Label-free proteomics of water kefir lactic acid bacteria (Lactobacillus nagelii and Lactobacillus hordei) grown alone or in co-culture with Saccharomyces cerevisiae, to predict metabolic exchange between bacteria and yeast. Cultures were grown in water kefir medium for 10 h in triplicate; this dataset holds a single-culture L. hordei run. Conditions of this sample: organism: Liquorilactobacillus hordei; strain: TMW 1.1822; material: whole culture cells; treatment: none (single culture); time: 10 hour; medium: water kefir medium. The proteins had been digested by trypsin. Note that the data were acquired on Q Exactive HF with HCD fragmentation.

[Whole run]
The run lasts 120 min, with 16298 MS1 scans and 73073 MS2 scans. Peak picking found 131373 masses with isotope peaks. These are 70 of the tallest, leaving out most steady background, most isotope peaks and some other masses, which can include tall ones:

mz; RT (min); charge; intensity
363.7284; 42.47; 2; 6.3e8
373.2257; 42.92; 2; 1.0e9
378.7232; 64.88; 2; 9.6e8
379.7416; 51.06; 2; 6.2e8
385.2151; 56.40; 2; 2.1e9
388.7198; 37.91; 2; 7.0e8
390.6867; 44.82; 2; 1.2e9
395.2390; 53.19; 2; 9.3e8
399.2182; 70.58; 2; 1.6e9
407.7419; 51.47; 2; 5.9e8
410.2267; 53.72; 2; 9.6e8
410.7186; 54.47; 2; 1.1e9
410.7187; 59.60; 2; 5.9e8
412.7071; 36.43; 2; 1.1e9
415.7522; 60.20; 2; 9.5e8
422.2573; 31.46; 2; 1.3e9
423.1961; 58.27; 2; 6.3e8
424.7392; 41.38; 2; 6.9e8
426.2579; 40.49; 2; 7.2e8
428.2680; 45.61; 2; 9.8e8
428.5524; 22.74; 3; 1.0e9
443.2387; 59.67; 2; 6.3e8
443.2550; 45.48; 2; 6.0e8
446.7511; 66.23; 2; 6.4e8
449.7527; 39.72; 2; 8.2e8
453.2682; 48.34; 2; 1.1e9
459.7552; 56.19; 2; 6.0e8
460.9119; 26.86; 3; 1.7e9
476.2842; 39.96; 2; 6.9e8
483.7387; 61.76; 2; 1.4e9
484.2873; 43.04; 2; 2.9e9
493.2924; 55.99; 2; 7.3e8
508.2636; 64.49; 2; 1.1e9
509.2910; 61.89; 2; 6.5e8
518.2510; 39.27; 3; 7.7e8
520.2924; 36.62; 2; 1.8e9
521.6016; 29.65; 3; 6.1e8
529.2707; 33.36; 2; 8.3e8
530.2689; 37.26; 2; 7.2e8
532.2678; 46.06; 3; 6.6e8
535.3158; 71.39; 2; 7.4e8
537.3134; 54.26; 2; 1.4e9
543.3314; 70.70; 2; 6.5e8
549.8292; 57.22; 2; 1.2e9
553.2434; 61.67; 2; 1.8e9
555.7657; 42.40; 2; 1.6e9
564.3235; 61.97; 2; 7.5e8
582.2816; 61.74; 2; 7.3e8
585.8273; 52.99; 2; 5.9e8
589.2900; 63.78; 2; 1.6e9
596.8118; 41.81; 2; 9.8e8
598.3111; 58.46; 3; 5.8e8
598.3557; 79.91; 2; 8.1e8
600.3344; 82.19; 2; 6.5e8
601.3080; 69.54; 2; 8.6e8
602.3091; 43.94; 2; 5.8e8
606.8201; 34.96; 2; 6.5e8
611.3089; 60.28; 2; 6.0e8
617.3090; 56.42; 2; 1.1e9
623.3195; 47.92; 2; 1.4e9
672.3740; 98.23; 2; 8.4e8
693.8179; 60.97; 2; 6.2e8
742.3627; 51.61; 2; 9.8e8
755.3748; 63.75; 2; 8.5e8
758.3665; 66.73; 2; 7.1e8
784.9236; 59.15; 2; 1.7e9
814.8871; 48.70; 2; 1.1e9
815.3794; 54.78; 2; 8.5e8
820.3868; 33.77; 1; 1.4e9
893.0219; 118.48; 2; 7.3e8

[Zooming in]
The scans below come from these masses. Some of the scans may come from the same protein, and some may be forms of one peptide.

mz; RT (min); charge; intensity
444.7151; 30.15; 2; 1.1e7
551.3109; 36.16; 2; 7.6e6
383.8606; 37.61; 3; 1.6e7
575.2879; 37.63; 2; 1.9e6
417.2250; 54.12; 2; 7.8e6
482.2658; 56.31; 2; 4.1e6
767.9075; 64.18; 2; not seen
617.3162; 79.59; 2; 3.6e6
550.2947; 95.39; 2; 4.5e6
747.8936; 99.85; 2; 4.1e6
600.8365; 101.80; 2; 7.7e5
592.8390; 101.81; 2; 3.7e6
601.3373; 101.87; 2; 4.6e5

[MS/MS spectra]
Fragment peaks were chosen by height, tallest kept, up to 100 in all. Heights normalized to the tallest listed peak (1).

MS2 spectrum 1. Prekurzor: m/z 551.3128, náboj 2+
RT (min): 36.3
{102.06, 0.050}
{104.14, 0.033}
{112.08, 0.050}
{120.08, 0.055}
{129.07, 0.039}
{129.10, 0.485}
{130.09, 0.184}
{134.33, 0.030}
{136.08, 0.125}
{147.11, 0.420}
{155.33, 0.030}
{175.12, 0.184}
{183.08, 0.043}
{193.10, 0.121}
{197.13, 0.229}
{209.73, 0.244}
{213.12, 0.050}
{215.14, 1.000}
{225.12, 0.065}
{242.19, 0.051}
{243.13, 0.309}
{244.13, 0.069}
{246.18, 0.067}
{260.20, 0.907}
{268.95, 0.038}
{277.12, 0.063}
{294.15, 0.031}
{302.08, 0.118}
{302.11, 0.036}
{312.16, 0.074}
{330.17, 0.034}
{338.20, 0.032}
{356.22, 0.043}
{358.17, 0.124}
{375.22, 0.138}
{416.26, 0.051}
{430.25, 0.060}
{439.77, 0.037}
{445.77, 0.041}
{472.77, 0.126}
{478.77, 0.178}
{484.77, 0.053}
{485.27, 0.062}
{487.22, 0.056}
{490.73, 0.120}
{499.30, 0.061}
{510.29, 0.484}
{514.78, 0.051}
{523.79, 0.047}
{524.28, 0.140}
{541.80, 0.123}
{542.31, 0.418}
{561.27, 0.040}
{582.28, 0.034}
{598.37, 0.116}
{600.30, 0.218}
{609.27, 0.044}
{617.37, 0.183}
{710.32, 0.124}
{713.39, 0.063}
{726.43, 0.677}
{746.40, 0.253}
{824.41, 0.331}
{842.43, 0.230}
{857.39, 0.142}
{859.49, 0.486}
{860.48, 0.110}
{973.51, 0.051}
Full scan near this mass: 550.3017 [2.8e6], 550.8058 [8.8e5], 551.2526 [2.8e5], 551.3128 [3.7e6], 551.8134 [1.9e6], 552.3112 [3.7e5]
Best match: EILENKDIK - high
Protein: DNA polymerase I (polA, A0A3Q8C9T4, Liquorilactobacillus hordei)
Annotated peaks:
102.06  a1
129.10  y1-H2O
130.09  y1-NH3
147.11  y1
215.14  a2
225.12  b2-H2O
242.19  y2-H2O
243.13  b2
244.13  int. KD
260.20  y2
338.20  b3-H2O
356.22  b3
375.22  y3
430.25  y7^2+
485.27  int. LENK
487.22  int. ENKD
542.31  precursor-H2O^2+
582.28  b5-NH3
617.37  y5
746.40  y6
824.41  b7-H2O
842.43  b7
859.49  y7

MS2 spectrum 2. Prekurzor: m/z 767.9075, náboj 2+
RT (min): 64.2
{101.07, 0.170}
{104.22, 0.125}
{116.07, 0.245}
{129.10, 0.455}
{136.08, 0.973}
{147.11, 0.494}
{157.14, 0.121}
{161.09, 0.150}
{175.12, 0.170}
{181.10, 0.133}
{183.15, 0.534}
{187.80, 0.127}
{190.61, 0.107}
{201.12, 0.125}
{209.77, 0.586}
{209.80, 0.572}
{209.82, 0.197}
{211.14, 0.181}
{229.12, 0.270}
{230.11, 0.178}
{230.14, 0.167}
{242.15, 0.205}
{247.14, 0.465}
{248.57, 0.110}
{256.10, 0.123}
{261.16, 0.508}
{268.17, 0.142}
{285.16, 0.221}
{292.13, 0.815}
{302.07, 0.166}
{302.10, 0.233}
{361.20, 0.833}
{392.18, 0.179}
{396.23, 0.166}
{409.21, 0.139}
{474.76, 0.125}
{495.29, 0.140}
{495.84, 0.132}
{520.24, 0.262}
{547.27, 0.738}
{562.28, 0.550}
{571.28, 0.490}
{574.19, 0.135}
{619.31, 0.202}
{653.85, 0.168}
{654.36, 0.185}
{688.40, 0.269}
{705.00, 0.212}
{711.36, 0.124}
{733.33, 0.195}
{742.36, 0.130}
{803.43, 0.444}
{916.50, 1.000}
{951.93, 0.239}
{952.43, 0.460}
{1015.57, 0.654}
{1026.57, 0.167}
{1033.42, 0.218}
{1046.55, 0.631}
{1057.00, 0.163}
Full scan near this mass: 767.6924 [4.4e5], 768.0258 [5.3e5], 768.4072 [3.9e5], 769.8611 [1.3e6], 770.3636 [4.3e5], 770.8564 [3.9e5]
Best match: LDYQVLDKEGLNK - very high
Protein: DNA polymerase I (polA, A0A3Q8C9T4, Liquorilactobacillus hordei)
Annotated peaks:
101.07  immonium Q
129.10  y1-H2O
136.08  immonium Y
147.11  y1
201.12  a2
229.12  b2
261.16  y2
285.16  int. GLN
392.18  b3
520.24  b4
619.31  b5
653.85  y11^2+
688.40  y6
711.36  y12^2+
803.43  y7
916.50  y8
1015.57  y9

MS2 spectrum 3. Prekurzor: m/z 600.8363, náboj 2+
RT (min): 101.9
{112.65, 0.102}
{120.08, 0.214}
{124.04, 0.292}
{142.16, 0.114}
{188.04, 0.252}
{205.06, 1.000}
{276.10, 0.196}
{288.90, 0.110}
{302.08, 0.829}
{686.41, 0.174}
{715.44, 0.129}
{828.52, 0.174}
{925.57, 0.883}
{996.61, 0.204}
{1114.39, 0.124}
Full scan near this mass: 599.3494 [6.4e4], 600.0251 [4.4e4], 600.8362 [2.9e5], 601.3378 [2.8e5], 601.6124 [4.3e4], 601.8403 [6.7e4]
Best match: GM[+15.9949]APIIDNILK - high
Protein: DNA polymerase I (polA, A0A3Q8C9T4, Liquorilactobacillus hordei)
Annotated peaks:
205.06  b2
276.10  b3
715.44  y6
828.52  y7
925.57  y8
996.61  y9

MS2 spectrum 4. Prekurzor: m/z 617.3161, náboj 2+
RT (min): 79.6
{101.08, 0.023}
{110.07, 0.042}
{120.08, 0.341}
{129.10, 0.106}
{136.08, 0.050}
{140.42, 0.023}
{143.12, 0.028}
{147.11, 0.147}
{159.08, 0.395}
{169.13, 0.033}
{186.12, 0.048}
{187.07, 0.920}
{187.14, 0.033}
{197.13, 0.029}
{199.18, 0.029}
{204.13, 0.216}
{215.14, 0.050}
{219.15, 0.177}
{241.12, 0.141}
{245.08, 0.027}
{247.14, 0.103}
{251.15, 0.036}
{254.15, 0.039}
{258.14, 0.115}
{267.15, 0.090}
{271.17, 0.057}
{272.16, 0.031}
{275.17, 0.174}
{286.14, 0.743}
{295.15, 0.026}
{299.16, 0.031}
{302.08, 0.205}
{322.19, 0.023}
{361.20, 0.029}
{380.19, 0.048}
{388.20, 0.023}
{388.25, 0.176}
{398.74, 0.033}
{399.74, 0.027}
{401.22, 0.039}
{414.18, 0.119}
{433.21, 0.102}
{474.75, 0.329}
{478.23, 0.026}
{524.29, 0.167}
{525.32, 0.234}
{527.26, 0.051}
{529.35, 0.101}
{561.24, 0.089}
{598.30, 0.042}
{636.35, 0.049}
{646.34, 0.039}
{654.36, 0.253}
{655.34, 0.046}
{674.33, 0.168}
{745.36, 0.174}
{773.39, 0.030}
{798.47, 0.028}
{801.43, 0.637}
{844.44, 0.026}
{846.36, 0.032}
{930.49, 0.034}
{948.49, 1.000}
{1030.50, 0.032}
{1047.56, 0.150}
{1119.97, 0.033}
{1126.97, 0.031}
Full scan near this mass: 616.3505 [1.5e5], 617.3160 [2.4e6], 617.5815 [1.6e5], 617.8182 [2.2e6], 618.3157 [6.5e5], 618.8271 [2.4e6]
Best match: DAVFFEHLAGK - very high
Protein: DNA polymerase I (polA, A0A3Q8C9T4, Liquorilactobacillus hordei)
Annotated peaks:
110.07  immonium H
120.08  immonium F
129.10  y1-H2O
147.11  y1
159.08  a2
186.12  y2-H2O
187.07  b2
204.13  y2
219.15  int. VF-CO
247.14  int. VF
251.15  int. HL
258.14  a3
267.15  int. FF-CO
275.17  y3
286.14  b3
295.15  int. FF
388.25  y4
401.22  y7^2+
414.18  int. FEH
433.21  b4
474.75  y8^2+
524.29  y9^2+
525.32  y5
527.26  int. FEHL
561.24  int. FFEH
636.35  y6-H2O
654.36  y6
801.43  y7
930.49  y8-H2O
948.49  y8
1030.50  b9
1047.56  y9

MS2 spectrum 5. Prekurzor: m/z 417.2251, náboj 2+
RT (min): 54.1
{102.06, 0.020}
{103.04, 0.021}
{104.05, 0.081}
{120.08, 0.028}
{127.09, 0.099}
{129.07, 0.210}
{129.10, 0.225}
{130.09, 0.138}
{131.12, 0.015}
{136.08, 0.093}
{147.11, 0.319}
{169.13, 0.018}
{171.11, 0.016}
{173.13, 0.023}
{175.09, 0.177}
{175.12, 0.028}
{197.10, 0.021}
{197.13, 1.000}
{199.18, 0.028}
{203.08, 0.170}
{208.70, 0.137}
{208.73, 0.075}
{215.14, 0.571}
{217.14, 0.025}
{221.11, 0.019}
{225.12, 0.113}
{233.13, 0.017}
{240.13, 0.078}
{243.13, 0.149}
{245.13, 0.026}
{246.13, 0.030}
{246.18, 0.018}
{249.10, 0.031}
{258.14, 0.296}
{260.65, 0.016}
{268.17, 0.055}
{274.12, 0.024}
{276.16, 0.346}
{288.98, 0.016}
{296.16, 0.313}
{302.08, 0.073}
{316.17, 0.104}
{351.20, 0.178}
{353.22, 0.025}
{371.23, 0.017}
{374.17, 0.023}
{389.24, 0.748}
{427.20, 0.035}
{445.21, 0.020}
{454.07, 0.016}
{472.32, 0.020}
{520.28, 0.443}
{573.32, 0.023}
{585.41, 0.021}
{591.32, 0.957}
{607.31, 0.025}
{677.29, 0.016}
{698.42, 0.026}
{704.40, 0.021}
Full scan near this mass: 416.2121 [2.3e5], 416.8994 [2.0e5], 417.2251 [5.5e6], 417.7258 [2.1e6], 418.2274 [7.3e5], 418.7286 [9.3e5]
Best match: EIAMLEK - very high
Protein: DNA polymerase I (polA, A0A3Q8C9T4, Liquorilactobacillus hordei)
Annotated peaks:
102.06  a1
104.05  immonium M
129.10  y1-H2O
130.09  y1-NH3
147.11  y1
175.09  int. AM-CO
203.08  int. AM
215.14  a2
217.14  int. ML-CO
225.12  b2-H2O
243.13  b2
245.13  int. ML
258.14  y2-H2O
260.65  y4^2+
276.16  y2
296.16  y5^2+
316.17  int. IAM
371.23  y3-H2O
374.17  int. MLE
389.24  y3
427.20  b4-H2O
445.21  b4
520.28  y4
591.32  y5
704.40  y6

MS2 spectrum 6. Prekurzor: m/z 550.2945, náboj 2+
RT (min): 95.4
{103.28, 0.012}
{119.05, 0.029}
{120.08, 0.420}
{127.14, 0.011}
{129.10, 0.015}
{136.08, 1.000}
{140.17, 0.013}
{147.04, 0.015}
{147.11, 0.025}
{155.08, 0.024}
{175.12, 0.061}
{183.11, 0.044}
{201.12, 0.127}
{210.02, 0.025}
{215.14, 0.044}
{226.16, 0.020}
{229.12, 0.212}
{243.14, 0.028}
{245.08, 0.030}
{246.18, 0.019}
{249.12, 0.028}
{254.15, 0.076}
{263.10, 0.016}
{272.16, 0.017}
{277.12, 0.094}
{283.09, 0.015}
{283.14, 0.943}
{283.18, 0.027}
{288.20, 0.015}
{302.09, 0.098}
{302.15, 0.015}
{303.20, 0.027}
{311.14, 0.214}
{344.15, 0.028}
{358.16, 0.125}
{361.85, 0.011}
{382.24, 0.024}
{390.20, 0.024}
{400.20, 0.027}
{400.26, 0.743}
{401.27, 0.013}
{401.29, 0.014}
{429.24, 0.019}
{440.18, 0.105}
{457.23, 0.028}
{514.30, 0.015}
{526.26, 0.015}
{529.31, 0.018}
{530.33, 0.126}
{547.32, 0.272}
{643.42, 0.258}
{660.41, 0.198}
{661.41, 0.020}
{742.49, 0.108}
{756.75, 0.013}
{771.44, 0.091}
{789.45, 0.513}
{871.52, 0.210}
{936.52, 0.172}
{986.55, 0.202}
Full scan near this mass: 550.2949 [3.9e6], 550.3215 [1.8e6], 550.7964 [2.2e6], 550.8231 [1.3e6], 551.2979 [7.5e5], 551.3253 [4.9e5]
Best match: YFEIFPGVK - very high
Protein: DNA polymerase I (polA, A0A3Q8C9T4, Liquorilactobacillus hordei)
Annotated peaks:
120.08  immonium F
129.10  y1-H2O
136.08  immonium Y
147.11  y1
155.08  int. PG
215.14  int. EI-CO
243.14  int. EI
246.18  y2
249.12  int. FE-CO
254.15  int. PGV
277.12  int. FE
283.14  a2
302.15  int. FPG
303.20  y3
311.14  b2
382.24  y4-H2O
390.20  int. FEI
400.26  y4
440.18  b3
547.32  y5
660.41  y6
771.44  y7-H2O
789.45  y7
936.52  y8

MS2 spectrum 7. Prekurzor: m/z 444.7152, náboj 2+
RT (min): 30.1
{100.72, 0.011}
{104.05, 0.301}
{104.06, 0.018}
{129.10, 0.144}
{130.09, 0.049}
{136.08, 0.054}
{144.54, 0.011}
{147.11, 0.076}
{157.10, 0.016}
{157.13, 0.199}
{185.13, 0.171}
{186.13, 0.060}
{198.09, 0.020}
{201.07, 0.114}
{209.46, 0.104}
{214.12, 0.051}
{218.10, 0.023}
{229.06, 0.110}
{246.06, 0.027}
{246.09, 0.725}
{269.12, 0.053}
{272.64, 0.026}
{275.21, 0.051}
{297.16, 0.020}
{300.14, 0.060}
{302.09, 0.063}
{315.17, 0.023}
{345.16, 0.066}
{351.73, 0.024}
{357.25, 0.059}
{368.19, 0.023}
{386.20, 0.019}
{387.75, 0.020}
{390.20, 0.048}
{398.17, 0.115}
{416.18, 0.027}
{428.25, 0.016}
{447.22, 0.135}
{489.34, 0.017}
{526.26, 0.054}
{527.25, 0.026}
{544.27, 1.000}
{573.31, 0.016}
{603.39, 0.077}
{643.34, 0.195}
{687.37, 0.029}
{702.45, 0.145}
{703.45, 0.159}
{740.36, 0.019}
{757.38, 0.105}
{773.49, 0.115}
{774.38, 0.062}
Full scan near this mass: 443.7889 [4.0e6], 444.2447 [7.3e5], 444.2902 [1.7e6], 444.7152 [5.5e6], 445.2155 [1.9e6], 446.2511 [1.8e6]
Best match: MNVPGNEK - very high
Protein: DNA polymerase I (polA, A0A3Q8C9T4, Liquorilactobacillus hordei)
Annotated peaks:
104.05  immonium M
129.10  y1-H2O
130.09  y1-NH3
147.11  y1
186.13  int. NV-CO
214.12  int. NV
218.10  a2
229.06  b2-NH3
246.09  b2
269.12  int. PGN
272.64  y5^2+
345.16  b3
368.19  int. NVPG
390.20  y3
398.17  int. PGNE
447.22  y4
526.26  y5-H2O
527.25  y5-NH3
544.27  y5
643.34  y6
740.36  y7-NH3
757.38  y7
Likely interfering peptide: IAVNTIKK, charge 2, m/z 443.79; its peaks: b2 185.13, y2 275.21, y4 489.34, y5 603.39, y6 702.45, y7 773.49

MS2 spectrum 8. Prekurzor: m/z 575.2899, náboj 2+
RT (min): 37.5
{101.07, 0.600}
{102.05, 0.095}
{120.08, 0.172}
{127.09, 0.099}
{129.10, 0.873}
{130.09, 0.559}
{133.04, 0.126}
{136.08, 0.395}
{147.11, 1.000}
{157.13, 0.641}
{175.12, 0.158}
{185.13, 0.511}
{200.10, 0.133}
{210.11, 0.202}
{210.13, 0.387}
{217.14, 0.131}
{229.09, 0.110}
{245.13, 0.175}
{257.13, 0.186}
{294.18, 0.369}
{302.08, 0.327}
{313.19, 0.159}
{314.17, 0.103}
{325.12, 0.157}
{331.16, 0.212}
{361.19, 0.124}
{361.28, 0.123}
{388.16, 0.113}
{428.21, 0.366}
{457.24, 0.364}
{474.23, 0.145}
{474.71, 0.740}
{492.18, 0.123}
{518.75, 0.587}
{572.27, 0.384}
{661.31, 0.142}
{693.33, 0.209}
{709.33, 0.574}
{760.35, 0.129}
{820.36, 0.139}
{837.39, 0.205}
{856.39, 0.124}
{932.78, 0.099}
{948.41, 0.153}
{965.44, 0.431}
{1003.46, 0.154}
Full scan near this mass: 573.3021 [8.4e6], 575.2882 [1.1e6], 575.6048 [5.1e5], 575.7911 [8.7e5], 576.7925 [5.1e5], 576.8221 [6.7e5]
Best match: LAQQHDYFK - very high
Protein: DNA polymerase I (polA, A0A3Q8C9T4, Liquorilactobacillus hordei)
Annotated peaks:
101.07  immonium Q
120.08  immonium F
129.10  y1-H2O
130.09  y1-NH3
136.08  immonium Y
147.11  y1
157.13  a2
185.13  b2
200.10  int. AQ
257.13  int. QQ
294.18  y2
313.19  b3
457.24  y3
474.23  y7-H2O^2+
474.71  y7-NH3^2+
518.75  y8^2+
572.27  y4
693.33  b6
709.33  y5
820.36  y6-NH3
837.39  y6
856.39  b7
948.41  y7-NH3
965.44  y7
1003.46  b8

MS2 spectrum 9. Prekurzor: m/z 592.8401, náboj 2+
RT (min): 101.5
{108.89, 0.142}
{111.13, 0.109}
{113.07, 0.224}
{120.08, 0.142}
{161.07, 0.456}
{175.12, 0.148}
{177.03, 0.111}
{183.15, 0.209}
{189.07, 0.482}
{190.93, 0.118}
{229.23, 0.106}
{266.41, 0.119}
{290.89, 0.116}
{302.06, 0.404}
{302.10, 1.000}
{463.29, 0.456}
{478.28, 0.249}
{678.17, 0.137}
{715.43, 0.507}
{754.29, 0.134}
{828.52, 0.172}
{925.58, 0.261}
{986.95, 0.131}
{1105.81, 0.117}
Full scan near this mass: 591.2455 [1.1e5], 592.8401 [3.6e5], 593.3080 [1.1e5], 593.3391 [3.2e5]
Against scan 3, this peptide measures about 15.99 Da lighter. Shared peaks include that scan's y6, y7 and y8. Shifted by that mass: that scan's b2 to 189.07.
Best match: GMAPIIDNILK - high
Protein: DNA polymerase I (polA, A0A3Q8C9T4, Liquorilactobacillus hordei)
Annotated peaks:
161.07  a2
189.07  b2
463.29  y8^2+
715.43  y6
828.52  y7
925.58  y8

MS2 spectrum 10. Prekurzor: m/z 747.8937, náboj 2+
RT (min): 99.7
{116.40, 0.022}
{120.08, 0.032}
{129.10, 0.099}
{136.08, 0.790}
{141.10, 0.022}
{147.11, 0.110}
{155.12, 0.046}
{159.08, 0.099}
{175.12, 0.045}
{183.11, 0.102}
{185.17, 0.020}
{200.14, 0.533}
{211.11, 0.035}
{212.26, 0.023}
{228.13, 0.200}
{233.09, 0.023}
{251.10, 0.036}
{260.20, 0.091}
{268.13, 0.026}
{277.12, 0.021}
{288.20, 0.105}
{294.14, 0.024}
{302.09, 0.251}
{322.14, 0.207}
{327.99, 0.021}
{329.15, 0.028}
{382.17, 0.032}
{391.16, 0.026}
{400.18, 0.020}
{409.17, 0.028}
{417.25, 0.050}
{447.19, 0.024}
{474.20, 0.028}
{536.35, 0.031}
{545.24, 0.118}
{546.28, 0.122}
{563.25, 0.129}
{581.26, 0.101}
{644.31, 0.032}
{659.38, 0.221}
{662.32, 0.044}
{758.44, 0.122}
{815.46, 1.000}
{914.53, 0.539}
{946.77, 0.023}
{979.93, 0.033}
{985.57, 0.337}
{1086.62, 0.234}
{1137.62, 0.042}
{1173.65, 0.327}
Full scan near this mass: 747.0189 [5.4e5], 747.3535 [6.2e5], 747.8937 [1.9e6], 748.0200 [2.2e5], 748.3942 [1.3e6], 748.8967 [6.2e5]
Best match: TGYSTAVGVLEELR - very high
Protein: DNA polymerase I (polA, A0A3Q8C9T4, Liquorilactobacillus hordei)
Annotated peaks:
136.08  immonium Y
159.08  b2
175.12  y1
228.13  int. AVG
233.09  int. YS-H2O
251.10  int. YS
288.20  y2
294.14  a3
322.14  b3
391.16  b4-H2O
409.17  b4
417.25  y3
546.28  y4
563.25  b6-H2O
581.26  b6
659.38  y5
662.32  b7-H2O
758.44  y6
815.46  y7
914.53  y8
985.57  y9
1086.62  y10
1173.65  y11

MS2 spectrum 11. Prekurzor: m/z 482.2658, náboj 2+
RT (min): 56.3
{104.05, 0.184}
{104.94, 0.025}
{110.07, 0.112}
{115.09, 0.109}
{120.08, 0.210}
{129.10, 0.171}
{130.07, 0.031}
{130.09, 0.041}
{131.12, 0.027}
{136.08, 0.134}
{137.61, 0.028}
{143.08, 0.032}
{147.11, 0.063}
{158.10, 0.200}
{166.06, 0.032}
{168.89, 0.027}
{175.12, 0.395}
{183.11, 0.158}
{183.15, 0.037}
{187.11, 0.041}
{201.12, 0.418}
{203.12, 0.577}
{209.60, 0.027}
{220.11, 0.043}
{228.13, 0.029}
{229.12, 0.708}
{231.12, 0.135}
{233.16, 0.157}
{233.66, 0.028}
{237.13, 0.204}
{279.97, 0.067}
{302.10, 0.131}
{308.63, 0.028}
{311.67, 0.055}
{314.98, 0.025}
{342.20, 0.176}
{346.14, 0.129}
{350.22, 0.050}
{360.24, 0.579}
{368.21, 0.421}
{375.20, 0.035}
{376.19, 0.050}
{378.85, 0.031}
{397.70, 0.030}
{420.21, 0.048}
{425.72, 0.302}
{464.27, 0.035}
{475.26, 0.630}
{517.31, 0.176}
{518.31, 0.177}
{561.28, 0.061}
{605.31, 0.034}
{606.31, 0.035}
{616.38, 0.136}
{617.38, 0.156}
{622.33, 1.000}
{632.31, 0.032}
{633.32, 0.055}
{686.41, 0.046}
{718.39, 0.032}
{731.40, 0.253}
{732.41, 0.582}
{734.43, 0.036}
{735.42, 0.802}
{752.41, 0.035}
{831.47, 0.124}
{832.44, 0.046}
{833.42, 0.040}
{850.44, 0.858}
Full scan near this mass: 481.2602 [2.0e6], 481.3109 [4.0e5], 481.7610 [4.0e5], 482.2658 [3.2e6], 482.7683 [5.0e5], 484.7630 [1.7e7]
Best match: IDLFDGKR - very high
Protein: DNA polymerase I (polA, A0A3Q8C9T4, Liquorilactobacillus hordei)
Annotated peaks:
120.08  immonium F
175.12  y1
201.12  a2
229.12  b2
311.67  y5^2+
342.20  b3
360.24  y3
368.21  y6^2+
425.72  y7^2+
475.26  y4
605.31  y5-NH3
622.33  y5
718.39  y6-NH3
735.42  y6
832.44  y7-H2O
833.42  y7-NH3
850.44  y7

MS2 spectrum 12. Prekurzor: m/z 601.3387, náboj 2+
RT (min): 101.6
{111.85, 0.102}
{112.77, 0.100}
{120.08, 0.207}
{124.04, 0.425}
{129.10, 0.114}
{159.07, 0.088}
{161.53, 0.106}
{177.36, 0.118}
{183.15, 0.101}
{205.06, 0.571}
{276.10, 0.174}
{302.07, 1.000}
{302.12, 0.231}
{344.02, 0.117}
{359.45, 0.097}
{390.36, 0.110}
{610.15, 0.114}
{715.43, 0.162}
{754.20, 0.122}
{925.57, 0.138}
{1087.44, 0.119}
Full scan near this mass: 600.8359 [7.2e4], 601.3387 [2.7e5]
Best match: GM[+15.9949]APIIDNILK picked at isotope +1 - moderate
Protein: DNA polymerase I (polA, A0A3Q8C9T4, Liquorilactobacillus hordei), if the peptide is right
Annotated peaks:
129.10  y1-H2O
205.06  b2
276.10  b3
715.43  y6
925.57  y8

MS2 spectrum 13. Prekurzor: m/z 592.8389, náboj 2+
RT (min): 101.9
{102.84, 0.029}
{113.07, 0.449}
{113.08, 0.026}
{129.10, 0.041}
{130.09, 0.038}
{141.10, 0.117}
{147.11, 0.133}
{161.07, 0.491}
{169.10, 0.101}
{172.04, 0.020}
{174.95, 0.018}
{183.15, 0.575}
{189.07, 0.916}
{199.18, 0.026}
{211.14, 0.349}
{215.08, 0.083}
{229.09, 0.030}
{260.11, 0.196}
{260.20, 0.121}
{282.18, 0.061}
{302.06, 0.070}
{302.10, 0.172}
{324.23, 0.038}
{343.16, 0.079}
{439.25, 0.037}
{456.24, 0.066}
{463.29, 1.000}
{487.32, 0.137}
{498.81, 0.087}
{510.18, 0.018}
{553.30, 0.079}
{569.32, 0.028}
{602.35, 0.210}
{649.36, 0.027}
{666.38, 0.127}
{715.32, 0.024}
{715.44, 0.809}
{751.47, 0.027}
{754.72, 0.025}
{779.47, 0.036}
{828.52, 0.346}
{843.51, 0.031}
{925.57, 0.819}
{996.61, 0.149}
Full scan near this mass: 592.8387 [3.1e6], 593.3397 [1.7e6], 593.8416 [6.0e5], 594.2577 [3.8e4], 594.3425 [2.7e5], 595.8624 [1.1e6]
Same precursor as scan 9 and at about the same time. Shared peaks include that scan's b2, y6, y7, y8 and y8^2+.
Best match: GMAPIIDNILK - very high
Protein: DNA polymerase I (polA, A0A3Q8C9T4, Liquorilactobacillus hordei)
Annotated peaks:
129.10  y1-H2O
130.09  y1-NH3
141.10  int. AP-CO
147.11  y1
161.07  a2
169.10  int. AP
183.15  int. PI-CO
189.07  b2
211.14  int. PI
260.11  b3
260.20  y2
282.18  int. API
324.23  int. PII
343.16  int. IDN
439.25  int. PIID
456.24  int. IIDN
463.29  y8^2+
487.32  y4
498.81  y9^2+
553.30  int. PIIDN
602.35  y5
666.38  int. PIIDNI
715.44  y6
828.52  y7
925.57  y8
996.61  y9

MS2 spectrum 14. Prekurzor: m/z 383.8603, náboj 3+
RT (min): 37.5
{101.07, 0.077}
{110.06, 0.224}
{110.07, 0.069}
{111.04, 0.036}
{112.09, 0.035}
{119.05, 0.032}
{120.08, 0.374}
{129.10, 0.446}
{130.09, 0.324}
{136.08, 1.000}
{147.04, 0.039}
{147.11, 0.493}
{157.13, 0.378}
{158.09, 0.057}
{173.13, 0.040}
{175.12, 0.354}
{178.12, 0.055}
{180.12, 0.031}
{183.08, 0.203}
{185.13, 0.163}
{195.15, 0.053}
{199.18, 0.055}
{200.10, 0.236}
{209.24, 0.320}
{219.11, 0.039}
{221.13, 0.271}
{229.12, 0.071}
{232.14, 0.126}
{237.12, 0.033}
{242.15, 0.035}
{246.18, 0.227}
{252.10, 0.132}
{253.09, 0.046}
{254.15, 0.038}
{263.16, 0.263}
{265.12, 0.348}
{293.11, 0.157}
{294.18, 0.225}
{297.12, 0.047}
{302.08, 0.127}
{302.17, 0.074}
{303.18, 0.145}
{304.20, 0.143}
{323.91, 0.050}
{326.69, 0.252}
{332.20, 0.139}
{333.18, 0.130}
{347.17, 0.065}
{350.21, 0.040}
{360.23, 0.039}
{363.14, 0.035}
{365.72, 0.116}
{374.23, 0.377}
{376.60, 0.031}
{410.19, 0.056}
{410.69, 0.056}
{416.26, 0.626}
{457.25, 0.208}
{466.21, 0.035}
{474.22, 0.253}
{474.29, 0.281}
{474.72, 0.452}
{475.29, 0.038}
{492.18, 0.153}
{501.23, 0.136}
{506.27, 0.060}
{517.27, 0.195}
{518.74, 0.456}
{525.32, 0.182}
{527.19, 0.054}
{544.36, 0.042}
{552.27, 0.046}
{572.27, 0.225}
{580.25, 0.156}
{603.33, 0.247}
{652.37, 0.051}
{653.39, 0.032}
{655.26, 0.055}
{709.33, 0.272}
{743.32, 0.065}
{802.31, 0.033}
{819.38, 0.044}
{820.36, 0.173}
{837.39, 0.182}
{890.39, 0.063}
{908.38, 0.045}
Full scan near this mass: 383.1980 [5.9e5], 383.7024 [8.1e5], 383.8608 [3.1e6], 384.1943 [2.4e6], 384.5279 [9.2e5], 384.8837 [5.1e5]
The same neutral mass as scan 8, in a different charge state and at about the same time. Recurring here: that scan's b2, y1, y2, y3, y4, y5, y6 and y8^2+.
Best match: LAQQHDYFK - very high
Protein: DNA polymerase I (polA, A0A3Q8C9T4, Liquorilactobacillus hordei)
Annotated peaks:
101.07  immonium Q
110.07  immonium H
120.08  immonium F
129.10  y1-H2O
130.09  y1-NH3
136.08  immonium Y
147.11  y1
157.13  a2
185.13  b2
294.18  y2
347.17  b6^2+
410.19  y6-H2O^2+
410.69  y6-H2O^2+ iso1
457.25  y3
474.22  y7-H2O^2+
474.72  y7-NH3^2+
518.74  y8^2+
572.27  y4
709.33  y5
819.38  y6-H2O
820.36  y6-NH3
837.39  y6

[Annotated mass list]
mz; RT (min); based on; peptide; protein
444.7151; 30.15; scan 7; MNVPGNEK; polA
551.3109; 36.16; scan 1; EILENKDIK; polA
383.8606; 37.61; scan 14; LAQQHDYFK; polA
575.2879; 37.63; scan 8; LAQQHDYFK; polA
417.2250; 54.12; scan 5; EIAMLEK; polA
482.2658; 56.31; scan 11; IDLFDGKR; polA
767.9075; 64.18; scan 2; LDYQVLDKEGLNK; polA
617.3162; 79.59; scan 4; DAVFFEHLAGK; polA
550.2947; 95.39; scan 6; YFEIFPGVK; polA
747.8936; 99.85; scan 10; TGYSTAVGVLEELR; polA
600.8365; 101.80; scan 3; GM[+15.9949]APIIDNILK; polA
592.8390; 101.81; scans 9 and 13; GMAPIIDNILK; polA
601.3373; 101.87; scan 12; GM[+15.9949]APIIDNILK picked at isotope +1 (uncertain); polA, if the peptide is right

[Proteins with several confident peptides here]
- Scans 1, 2, 3, 4, 5, 6, 7, 8, 9, 10, 11, 13 and 14: 10 peptides of DNA polymerase I (polA, A0A3Q8C9T4, Liquorilactobacillus hordei). These scans cover residues 291-298, 309-321, 373-389, 427-435, 455-465, 567-591, 755-763 and 856-862 of its 892 residues. Scan 12 may belong here too.